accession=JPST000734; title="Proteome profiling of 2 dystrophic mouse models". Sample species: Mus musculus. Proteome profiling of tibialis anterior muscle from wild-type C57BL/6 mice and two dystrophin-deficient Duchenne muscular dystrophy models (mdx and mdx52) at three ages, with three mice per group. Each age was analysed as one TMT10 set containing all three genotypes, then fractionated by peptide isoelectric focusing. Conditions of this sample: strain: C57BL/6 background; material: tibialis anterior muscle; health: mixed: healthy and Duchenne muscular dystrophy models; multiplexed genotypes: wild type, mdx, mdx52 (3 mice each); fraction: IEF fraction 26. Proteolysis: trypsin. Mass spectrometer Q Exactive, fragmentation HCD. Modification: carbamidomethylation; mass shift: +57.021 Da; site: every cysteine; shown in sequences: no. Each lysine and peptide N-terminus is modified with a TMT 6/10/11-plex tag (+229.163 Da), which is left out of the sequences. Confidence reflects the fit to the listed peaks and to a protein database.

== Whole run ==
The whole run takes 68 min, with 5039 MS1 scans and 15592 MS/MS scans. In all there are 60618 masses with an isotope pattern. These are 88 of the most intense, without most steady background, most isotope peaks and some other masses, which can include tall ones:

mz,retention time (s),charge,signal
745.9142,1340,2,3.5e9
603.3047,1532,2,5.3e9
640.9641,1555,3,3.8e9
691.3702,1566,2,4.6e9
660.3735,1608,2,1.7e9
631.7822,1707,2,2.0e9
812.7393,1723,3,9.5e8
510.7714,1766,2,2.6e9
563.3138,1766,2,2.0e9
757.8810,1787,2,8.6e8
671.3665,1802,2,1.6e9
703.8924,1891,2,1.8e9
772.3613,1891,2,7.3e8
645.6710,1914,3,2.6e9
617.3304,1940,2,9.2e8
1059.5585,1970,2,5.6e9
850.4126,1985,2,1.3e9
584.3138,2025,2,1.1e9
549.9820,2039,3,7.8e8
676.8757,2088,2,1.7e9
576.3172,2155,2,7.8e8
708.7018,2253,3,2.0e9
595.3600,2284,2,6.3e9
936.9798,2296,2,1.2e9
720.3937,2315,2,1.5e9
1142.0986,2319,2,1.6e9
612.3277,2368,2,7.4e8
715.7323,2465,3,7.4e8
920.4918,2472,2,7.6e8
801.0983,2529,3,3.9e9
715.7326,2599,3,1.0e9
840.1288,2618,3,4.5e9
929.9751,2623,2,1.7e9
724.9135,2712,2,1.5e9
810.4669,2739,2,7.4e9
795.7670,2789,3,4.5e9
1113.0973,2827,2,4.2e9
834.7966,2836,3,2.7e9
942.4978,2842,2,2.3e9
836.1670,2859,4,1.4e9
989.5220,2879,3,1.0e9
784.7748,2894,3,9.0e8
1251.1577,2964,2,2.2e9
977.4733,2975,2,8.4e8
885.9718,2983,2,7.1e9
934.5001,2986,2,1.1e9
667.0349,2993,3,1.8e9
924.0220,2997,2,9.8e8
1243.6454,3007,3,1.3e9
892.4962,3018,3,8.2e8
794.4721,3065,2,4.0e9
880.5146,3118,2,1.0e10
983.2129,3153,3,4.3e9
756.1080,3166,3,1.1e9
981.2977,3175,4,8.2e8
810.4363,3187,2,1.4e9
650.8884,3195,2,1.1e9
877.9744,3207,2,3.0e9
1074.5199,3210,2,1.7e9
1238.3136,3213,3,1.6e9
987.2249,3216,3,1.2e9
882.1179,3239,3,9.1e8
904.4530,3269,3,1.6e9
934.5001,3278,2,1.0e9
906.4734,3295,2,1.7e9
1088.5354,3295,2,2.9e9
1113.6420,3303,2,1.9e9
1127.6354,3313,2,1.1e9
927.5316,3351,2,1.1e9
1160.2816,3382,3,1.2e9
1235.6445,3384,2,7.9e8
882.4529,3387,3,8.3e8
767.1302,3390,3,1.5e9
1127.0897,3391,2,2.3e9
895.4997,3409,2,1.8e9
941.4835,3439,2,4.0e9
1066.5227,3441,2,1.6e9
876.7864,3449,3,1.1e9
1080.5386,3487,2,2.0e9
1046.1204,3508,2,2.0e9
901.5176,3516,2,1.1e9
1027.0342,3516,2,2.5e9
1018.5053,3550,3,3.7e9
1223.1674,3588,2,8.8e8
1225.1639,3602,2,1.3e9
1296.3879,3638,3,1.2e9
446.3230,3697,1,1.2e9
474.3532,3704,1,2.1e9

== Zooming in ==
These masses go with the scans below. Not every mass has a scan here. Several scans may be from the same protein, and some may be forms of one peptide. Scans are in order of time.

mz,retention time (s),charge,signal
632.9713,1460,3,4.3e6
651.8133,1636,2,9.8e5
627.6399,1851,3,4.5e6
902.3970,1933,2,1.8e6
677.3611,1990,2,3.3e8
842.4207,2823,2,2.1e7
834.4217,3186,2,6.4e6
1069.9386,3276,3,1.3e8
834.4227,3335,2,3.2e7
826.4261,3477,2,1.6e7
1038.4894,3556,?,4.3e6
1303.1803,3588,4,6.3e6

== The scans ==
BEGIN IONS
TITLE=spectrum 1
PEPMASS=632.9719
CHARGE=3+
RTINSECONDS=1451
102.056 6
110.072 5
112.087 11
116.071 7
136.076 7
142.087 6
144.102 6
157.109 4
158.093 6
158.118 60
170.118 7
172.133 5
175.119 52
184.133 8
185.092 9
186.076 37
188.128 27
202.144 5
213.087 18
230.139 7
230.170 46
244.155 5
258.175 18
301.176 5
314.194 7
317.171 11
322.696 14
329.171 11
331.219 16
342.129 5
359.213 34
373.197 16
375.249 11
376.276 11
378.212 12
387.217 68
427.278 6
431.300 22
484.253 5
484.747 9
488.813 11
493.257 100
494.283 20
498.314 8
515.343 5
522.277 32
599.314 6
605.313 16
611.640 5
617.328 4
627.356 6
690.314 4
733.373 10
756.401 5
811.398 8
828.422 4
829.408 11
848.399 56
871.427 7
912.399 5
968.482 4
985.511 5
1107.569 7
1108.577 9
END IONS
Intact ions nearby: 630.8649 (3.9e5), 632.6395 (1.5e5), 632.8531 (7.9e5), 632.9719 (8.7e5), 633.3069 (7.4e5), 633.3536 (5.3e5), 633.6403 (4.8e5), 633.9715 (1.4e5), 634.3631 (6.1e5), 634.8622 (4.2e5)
Putative peptide: EYM(+15.99)QDPDEEALRR
Posterior probability: 0.99
From: Isoform 2 of LIM domain-binding protein 3 (Ldb3, Q9JKS4-2) (or a close relative)
What each peak is: y8++ (493.26) | y6++ (387.22) | b5-CH4SO (848.40) | y1 (175.12) | whole tag (230.17) | b1 (359.21) | b2 (522.28) | a2 (494.28) | int DP (213.09) | y4++ (258.18) | b3-CH4SO (605.31) | y2 (331.22) | y5++ (322.70) | y6-H2O++ (378.21) | immonium R-NH3 (112.09) | b4-CH4SO (733.37) | y8-NH3++ (484.75) | int DP-CO (185.09) | y4-NH3 (498.31) | y2-NH3 (314.19) | immonium Y (136.08) | y7-NH3 (871.43) | y3-NH3 (427.28) | y1-NH3 (158.09) | immonium E (102.06) | y5-NH3 (627.36) | y6-NH3 (756.40) | int PDE (342.13) | prec-CH4SO+++ (611.64) | y8-H2O++ (484.25) | b5 (912.40) | y4 (515.34) | y8 (985.51) | y1-H2O (157.11) | y8-NH3 (968.48)

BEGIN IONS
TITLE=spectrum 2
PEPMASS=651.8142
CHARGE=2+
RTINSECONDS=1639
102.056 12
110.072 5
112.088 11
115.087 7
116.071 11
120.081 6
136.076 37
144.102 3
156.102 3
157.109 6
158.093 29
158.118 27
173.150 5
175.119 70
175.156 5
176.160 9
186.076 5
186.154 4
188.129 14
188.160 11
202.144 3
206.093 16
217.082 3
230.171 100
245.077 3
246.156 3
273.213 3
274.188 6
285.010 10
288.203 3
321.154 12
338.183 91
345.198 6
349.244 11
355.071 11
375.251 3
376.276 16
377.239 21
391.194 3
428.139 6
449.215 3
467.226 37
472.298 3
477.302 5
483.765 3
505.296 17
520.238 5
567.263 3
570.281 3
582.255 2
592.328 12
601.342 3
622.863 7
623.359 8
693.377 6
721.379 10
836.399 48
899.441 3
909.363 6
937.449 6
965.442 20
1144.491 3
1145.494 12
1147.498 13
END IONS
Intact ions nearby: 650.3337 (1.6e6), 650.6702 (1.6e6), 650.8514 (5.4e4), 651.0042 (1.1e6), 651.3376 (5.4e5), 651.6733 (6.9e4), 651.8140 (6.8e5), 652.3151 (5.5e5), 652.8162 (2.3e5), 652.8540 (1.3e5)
Putative peptide: FQSEDEYR
Posterior probability: 0.99
From: Junction-mediating and -regulatory protein (Jmy, Q9QXM1)
What each peak is: whole tag (230.17) | y2 (338.18) | y1 (175.12) | b5 (836.40) | y3 (467.23) | immonium Y (136.08) | y1-NH3 (158.09) | b1 (377.24) | b6 (965.44) | b2 (505.30) | immonium E (102.06) | y2-NH3 (321.15) | b3 (592.33) | a1 (349.24) | immonium R-NH3 (112.09) | b4 (721.38) | immonium F (120.08) | y7-NH3 (909.36) | y1-H2O (157.11) | a6 (937.45) | a4 (693.38) | a2 (477.30) | int SE (217.08) | y3-H2O (449.22) | int ED (245.08) | y4 (582.26)

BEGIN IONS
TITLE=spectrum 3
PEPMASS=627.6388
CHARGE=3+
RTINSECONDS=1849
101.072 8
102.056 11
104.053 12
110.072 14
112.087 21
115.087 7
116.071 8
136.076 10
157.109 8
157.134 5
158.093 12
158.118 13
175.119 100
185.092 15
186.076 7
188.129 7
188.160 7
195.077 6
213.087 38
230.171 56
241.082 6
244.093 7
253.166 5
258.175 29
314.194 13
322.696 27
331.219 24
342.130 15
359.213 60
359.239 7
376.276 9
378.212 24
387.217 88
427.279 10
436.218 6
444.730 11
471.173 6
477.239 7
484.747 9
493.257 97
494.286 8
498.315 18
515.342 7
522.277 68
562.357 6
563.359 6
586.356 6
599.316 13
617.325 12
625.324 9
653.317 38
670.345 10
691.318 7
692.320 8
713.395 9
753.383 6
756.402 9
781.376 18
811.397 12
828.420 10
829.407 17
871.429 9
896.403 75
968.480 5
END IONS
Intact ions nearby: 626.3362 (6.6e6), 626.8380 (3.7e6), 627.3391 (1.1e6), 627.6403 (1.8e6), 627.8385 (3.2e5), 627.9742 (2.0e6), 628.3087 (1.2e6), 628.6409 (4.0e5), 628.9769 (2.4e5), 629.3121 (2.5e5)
Relative to scan 1, the neutral mass is about 16.00 Da lighter. Shared peaks include scan 1's b2, y1, y2, y4, y4++, y5++, y6++ and y8++. Moved by the same mass: scan 1's b5 to 896.40.
Putative peptide: EYMQDPDEEALRR
Posterior probability: 0.99
From: Isoform 2 of LIM domain-binding protein 3 (Ldb3, Q9JKS4-2) (or a close relative)
What each peak is: y1 (175.12) | y8++ (493.26) | y6++ (387.22) | b5 (896.40) | b2 (522.28) | b1 (359.21) | whole tag (230.17) | b3 (653.32) | int DP (213.09) | y4++ (258.18) | y5++ (322.70) | y2 (331.22) | y6-H2O++ (378.21) | immonium R-NH3 (112.09) | y4-NH3 (498.32) | b4 (781.38) | int DP-CO (185.09) | int PDE (342.13) | y2-NH3 (314.19) | immonium M (104.05) | y1-NH3 (158.09) | y7++ (444.73) | immonium E (102.06) | y3-NH3 (427.28) | immonium Y (136.08) | y8-NH3++ (484.75) | y7-NH3 (871.43) | a3 (625.32) | y6-NH3 (756.40) | y1-H2O (157.11) | immonium Q (101.07) | a2 (494.29) | int QD (244.09) | y4 (515.34) | y7-NH3++ (436.22) | int PDEE (471.17) | a4 (753.38) | y8-NH3 (968.48)

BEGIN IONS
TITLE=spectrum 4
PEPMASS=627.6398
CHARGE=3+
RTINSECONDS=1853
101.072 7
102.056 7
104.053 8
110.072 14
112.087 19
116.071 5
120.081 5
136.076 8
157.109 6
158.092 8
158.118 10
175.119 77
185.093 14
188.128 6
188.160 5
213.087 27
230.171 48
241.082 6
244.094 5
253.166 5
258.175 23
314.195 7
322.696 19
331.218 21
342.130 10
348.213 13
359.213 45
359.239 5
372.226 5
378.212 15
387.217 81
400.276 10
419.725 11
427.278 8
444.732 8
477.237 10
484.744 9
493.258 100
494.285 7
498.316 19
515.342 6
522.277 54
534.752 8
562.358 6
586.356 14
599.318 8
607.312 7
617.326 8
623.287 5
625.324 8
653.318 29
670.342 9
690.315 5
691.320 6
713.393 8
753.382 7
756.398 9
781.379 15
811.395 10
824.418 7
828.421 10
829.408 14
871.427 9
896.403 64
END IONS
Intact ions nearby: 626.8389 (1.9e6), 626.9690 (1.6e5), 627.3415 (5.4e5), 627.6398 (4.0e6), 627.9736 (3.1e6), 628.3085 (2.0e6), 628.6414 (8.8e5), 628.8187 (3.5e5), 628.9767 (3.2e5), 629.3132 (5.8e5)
Same precursor as scan 3 and at about the same time. Recurring here: that scan's y1, y2, y4, y4++, y5++, y6++, y7++ and y8++.
Putative peptide: EYMQDPDEEALRR
Posterior probability: 0.99
From: Isoform 2 of LIM domain-binding protein 3 (Ldb3, Q9JKS4-2) (or a close relative)
What each peak is: y8++ (493.26) | y6++ (387.22) | y1 (175.12) | b5 (896.40) | b2 (522.28) | whole tag (230.17) | b1 (359.21) | b3 (653.32) | int DP (213.09) | y4++ (258.18) | y2 (331.22) | y5++ (322.70) | immonium R-NH3 (112.09) | y4-NH3 (498.32) | y6-H2O++ (378.21) | b4 (781.38) | int DP-CO (185.09) | int PDE (342.13) | y6-NH3 (756.40) | y8-NH3++ (484.74) | y7-NH3 (871.43) | a3 (625.32) | immonium Y (136.08) | immonium M (104.05) | y1-NH3 (158.09) | y3-NH3 (427.28) | y7++ (444.73) | y2-NH3 (314.20) | a4 (753.38) | immonium E (102.06) | immonium Q (101.07) | a2 (494.29) | y1-H2O (157.11) | y4 (515.34) | int QD (244.09)

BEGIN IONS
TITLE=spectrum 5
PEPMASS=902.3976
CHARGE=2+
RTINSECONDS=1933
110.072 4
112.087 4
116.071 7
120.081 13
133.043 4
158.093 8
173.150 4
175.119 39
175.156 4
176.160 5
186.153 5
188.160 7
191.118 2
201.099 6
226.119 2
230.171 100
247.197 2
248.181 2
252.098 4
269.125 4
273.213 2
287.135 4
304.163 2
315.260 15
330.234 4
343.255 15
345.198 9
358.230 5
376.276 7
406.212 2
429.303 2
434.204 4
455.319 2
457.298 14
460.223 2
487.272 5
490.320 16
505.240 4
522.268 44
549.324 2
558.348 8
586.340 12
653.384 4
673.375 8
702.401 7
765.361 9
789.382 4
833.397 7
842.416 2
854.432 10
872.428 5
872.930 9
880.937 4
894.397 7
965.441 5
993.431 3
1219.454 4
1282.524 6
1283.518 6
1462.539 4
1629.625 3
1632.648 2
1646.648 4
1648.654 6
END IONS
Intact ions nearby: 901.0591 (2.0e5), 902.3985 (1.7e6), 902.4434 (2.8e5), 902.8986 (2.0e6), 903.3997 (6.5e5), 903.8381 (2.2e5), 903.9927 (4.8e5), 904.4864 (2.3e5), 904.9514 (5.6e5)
Putative peptide: LNESCCSSDAFER
Posterior probability: 0.99
From: TATA element modulatory factor (Tmf1, B9EKI3)
What each peak is: whole tag (230.17) | y4 (522.27) | y1 (175.12) | a1 (315.26) | b1 (343.26) | b2 (457.30) | immonium F (120.08) | b3 (586.34) | y1-NH3 (158.09) | a3 (558.35) | b4 (673.38) | b5 (833.40) | b9 M+1 (1283.52) | b9 (1282.52) | a6 (965.44) | y4-NH3 (505.24) | y2-NH3 (287.14) | immonium R-NH3 (112.09) | y3-NH3 (434.20) | immonium C(cam) (133.04) | b6 (993.43) | a2 (429.30) | y2 (304.16)

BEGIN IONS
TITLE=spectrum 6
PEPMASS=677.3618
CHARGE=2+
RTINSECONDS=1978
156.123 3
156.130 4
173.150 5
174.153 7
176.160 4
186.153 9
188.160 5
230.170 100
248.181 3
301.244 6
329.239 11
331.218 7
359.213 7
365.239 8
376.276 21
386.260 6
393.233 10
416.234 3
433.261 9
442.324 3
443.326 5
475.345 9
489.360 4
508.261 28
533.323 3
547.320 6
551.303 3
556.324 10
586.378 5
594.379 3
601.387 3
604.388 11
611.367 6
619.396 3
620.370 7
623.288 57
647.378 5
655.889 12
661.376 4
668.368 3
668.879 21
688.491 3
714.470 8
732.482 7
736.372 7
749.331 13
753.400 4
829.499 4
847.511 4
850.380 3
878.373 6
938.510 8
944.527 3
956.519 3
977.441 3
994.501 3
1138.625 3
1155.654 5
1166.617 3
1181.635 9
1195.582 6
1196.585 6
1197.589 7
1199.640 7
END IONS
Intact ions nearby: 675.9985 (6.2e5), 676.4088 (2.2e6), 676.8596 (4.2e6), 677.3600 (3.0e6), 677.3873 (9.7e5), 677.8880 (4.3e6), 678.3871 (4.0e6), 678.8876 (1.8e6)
Putative peptide: EEM(+15.99)NEVK selected as M+1
Posterior probability: 0.95
From: Chondroitin sulfate N-acetylgalactosaminyltransferase 1 (Csgalnact1, Q8BJQ9)
What each peak is: whole tag (230.17) | y1 (376.28) | b4 (749.33) | y3 (604.39) | y2 (475.35) | b1 (359.21) | a1 (331.22) | b5 (878.37) | y3-H2O (586.38) | a5 (850.38) | y6 (994.50) | b6 (977.44)

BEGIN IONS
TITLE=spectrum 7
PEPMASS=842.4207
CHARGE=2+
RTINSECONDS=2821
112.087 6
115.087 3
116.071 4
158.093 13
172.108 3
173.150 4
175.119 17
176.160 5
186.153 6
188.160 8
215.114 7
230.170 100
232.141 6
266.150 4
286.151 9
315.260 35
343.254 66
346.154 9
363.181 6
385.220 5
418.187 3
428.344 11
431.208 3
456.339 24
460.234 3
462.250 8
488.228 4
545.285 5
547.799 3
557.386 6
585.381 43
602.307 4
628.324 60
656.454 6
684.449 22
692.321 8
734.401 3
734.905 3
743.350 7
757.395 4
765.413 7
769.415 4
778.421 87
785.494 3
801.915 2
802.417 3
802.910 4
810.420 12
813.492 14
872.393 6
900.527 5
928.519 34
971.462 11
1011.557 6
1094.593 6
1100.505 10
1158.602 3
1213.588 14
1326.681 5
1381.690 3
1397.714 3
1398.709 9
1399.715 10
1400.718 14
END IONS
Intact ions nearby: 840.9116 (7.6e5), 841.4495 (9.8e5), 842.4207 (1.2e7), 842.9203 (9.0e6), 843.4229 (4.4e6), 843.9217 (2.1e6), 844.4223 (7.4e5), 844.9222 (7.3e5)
Putative peptide: LIEVEDM(+15.99)M(+15.99)VMGR
Posterior probability: 0.99
From: Smoothelin-like protein 2 (Smtnl2, Q8CI12)
What each peak is: whole tag (230.17) | b1 (343.25) | b3 (585.38) | a1 (315.26) | b6 (928.52) | b2 (456.34) | b4 (684.45) | y1 (175.12) | b5 (813.49) | y1-NH3 (158.09) | prec-CH4SO++ (810.42) | a2 (428.34) | y3-NH3 (346.15) | y4 (462.25) | y6-CH4SO (692.32) | y2-NH3 (215.11) | a4 (656.45) | y2 (232.14) | b7-CH4SO (1011.56) | a3 (557.39) | immonium R-NH3 (112.09) | y3 (363.18) | y5-CH4SO (545.29) | a6 (900.53) | a5 (785.49)

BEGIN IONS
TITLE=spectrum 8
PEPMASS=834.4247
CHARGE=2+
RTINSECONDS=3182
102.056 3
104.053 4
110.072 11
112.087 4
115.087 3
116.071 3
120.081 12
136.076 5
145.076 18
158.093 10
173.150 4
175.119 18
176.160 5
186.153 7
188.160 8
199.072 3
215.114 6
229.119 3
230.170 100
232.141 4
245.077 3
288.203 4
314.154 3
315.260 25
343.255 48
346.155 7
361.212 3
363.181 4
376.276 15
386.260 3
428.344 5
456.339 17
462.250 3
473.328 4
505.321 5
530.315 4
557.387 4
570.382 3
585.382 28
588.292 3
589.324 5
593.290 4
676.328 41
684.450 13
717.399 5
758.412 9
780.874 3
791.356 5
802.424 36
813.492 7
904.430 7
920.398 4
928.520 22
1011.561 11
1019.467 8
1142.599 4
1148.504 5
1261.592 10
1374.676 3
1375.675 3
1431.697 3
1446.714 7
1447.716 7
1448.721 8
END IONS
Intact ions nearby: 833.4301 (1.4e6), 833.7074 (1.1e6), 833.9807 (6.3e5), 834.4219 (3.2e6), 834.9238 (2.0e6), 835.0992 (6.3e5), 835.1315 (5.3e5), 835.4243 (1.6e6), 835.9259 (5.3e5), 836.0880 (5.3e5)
Compared with scan 7, the neutral mass is about 15.99 Da lighter. Recurring here: that scan's b3, b4, b5, b6, y1, y2, y3 and y4.
Putative peptide: LIEVEDM(+15.99)MVMGR
Posterior probability: 0.95
From: Smoothelin-like protein 2 (Smtnl2, Q8CI12)
What each peak is: whole tag (230.17) | b1 (343.26) | y6-CH4SO (676.33) | prec-CH4SO++ (802.42) | b3 (585.38) | a1 (315.26) | b6 (928.52) | y1 (175.12) | b2 (456.34) | b4 (684.45) | b7-CH4SO (1011.56) | y1-NH3 (158.09) | y11-CH4SO (1261.59) | y9-CH4SO (1019.47) | y3-NH3 (346.16) | b5 (813.49) | y2-NH3 (215.11) | y10-CH4SO (1148.50) | y7-CH4SO (791.36) | a2 (428.34) | immonium M (104.05) | y8-CH4SO (920.40) | y2 (232.14) | a3 (557.39) | b8-CH4SO (1142.60) | y5 (593.29) | immonium R-NH3 (112.09) | y3 (363.18) | immonium E (102.06) | y4 (462.25)

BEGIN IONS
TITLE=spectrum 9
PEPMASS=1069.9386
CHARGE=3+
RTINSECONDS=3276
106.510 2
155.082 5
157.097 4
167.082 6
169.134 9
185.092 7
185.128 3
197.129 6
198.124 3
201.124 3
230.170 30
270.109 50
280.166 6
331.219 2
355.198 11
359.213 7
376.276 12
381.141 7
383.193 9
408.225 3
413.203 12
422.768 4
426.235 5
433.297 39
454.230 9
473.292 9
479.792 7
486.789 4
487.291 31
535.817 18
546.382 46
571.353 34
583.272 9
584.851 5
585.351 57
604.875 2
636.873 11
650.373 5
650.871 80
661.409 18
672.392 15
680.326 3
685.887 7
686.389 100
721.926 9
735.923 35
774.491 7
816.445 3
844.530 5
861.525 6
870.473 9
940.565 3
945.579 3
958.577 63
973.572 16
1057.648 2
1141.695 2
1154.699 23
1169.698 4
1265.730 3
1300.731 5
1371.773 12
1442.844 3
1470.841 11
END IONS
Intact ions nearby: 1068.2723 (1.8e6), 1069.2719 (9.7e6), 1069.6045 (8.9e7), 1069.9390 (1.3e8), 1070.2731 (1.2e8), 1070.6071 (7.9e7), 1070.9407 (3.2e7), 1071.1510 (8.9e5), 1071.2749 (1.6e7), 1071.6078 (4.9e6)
Putative peptide: EQKEPVMAVPGDLAEPVPSLDLGK selected as M+1
Posterior probability: 0.99
From: Myozenin-3 (Myoz3, Q8R4E4)
What each peak is: b8++ (686.39) | b7++ (650.87) | y7 (958.58) | b6++ (585.35) | int PGD (270.11) | y3 (546.38) | y2 (433.30) | b9++ (735.92) | b4++ (487.29) | whole tag (230.17) | y9 (1154.70) | y4 (661.41) | b5++ (535.82) | b4 (973.57) | int PSLD (413.20) | y1 (376.28) | b8 (1371.77) | b9 (1470.84) | int PGDL (383.19) | b12++ (870.47) | int PGDLAE (583.27) | int PGDLA (454.23) | int PV-CO (169.13) | y5 (774.49) | y7++ (479.79) | b1 (359.21) | int PS (185.09) | y6 (861.53) | int PS-H2O (167.08) | int PV (197.13) | b3 (844.53) | b7 (1300.73) | int PG (155.08) | b3++ (422.77) | b6 (1169.70) | int PS-CO (157.10) | int SL (201.12) | a4 (945.58) | a9 (1442.84) | y10-H2O (1265.73) | y7-H2O (940.57) | int LA (185.13) | a6 (1141.70) | y8 (1057.65) | a1 (331.22)

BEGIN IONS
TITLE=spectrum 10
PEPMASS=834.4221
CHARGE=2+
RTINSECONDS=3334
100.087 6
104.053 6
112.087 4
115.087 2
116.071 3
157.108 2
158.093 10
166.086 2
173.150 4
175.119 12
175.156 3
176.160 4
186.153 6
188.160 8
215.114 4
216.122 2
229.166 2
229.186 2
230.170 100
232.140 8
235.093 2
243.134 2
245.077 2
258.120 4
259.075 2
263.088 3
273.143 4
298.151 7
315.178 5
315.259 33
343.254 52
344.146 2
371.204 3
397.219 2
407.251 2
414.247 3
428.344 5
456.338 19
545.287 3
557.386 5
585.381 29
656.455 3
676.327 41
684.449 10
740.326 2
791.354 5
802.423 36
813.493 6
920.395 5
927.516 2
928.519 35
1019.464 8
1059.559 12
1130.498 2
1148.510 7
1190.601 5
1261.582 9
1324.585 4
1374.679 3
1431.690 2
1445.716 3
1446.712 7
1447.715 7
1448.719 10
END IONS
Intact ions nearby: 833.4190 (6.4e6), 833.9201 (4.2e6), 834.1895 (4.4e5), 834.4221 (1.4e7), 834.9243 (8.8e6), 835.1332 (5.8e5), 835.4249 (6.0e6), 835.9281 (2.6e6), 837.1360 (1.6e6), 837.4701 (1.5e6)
Same precursor as scan 8, but 3 min later. A modification may sit on another residue here, which would move the fragments between the two sites. Shared peaks include scan 8's b1, b2, b3, b4, b5, b6, y1 and y2.
Putative peptide: LIEVEDMMVM(+15.99)GR
Posterior probability: 0.85
Other possibilities: LIEVEDMM(+15.99)VMGR (0.10)
The peaks do not settle the modification site.
From: Smoothelin-like protein 2 (Smtnl2, Q8CI12)
What each peak is under the best match: whole tag (230.17) | b1 (343.25) | y6-CH4SO (676.33) | prec-CH4SO++ (802.42) | b6 (928.52) | a1 (315.26) | b3 (585.38) | b2 (456.34) | b7 (1059.56) | y1 (175.12) | b4 (684.45) | y1-NH3 (158.09) | y2 (232.14) | y9-CH4SO (1019.46) | y10-CH4SO (1148.51) | immonium M (104.05) | b5 (813.49) | y7-CH4SO (791.35) | y8-CH4SO (920.40) | b8 (1190.60) | y3-CH4SO (315.18) | a2 (428.34) | a3 (557.39) | y2-NH3 (215.11) | immonium R-NH3 (112.09) | y4-CH4SO (414.25) | int MM (263.09) | a4 (656.46) | y5-CH4SO (545.29) | int ED (245.08) | y6 (740.33) | y1-H2O (157.11) | int MM-CO (235.09) | int VED (344.15) | int IE (243.13)

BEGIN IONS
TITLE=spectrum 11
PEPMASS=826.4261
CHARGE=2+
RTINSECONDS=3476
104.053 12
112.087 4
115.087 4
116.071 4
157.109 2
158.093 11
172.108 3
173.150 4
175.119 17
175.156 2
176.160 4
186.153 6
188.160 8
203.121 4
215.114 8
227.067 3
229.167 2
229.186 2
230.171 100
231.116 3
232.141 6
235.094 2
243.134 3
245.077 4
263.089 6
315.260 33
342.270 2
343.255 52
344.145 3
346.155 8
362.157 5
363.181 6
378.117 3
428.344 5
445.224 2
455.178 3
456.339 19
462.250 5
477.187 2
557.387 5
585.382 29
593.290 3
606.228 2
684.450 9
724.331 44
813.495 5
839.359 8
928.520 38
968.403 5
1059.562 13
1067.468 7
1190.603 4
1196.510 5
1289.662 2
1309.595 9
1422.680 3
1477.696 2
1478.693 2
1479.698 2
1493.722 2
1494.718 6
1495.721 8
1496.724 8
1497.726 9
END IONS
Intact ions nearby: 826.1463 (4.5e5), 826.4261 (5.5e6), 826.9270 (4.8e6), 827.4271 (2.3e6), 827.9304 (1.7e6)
Compared with scan 10, this peptide measures about 15.99 Da lighter. Recurring here: scan 10's b3, b4, b5, b6, b7, b8, y1 and y2. Shifted by that mass: scan 10's y6 to 724.33.
Putative peptide: LIEVEDMMVMGR
Posterior probability: 0.99
From: Smoothelin-like protein 2 (Smtnl2, Q8CI12)
What each peak is: whole tag (230.17) | b1 (343.26) | y6 (724.33) | b6 (928.52) | a1 (315.26) | b3 (585.38) | b2 (456.34) | y1 (175.12) | b7 (1059.56) | immonium M (104.05) | y1-NH3 (158.09) | b4 (684.45) | y11 (1309.60) | y2-NH3 (215.11) | y3-NH3 (346.16) | y7 (839.36) | y9 (1067.47) | int MM (263.09) | y3 (363.18) | y2 (232.14) | int MMV (362.16) | b5 (813.50) | a2 (428.34) | y10 (1196.51) | a3 (557.39) | y8 (968.40) | y4 (462.25) | b8 (1190.60) | immonium R-NH3 (112.09) | int ED (245.08) | int MV-CO (203.12) | int VED (344.15) | int IE (243.13) | y5 (593.29) | int MV (231.12) | int ED-H2O (227.07) | int DMM (378.12) | int MM-CO (235.09) | int DMMV (477.19) | y4-NH3 (445.22) | y1-H2O (157.11) | b9 (1289.66)

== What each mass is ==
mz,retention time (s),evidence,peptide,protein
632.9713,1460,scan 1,EYM(+15.99)QDPDEEALRR,Ldb3 (or a close relative)
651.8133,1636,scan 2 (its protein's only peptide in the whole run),FQSEDEYR,Jmy (rests on one peptide)
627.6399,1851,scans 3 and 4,EYMQDPDEEALRR,Ldb3 (or a close relative)
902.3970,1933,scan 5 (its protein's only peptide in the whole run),LNESCCSSDAFER,Tmf1 (rests on one peptide)
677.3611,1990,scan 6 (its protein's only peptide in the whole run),EEM(+15.99)NEVK selected as M+1,Csgalnact1 (rests on one peptide)
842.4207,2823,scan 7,LIEVEDM(+15.99)M(+15.99)VMGR,Smtnl2
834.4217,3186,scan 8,LIEVEDM(+15.99)MVMGR,Smtnl2
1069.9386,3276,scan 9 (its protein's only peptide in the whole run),EQKEPVMAVPGDLAEPVPSLDLGK selected as M+1,Myoz3 (rests on one peptide)
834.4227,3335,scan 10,LIEVEDMMVM(+15.99)GR (site uncertain),Smtnl2
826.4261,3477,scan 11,LIEVEDMMVMGR,Smtnl2
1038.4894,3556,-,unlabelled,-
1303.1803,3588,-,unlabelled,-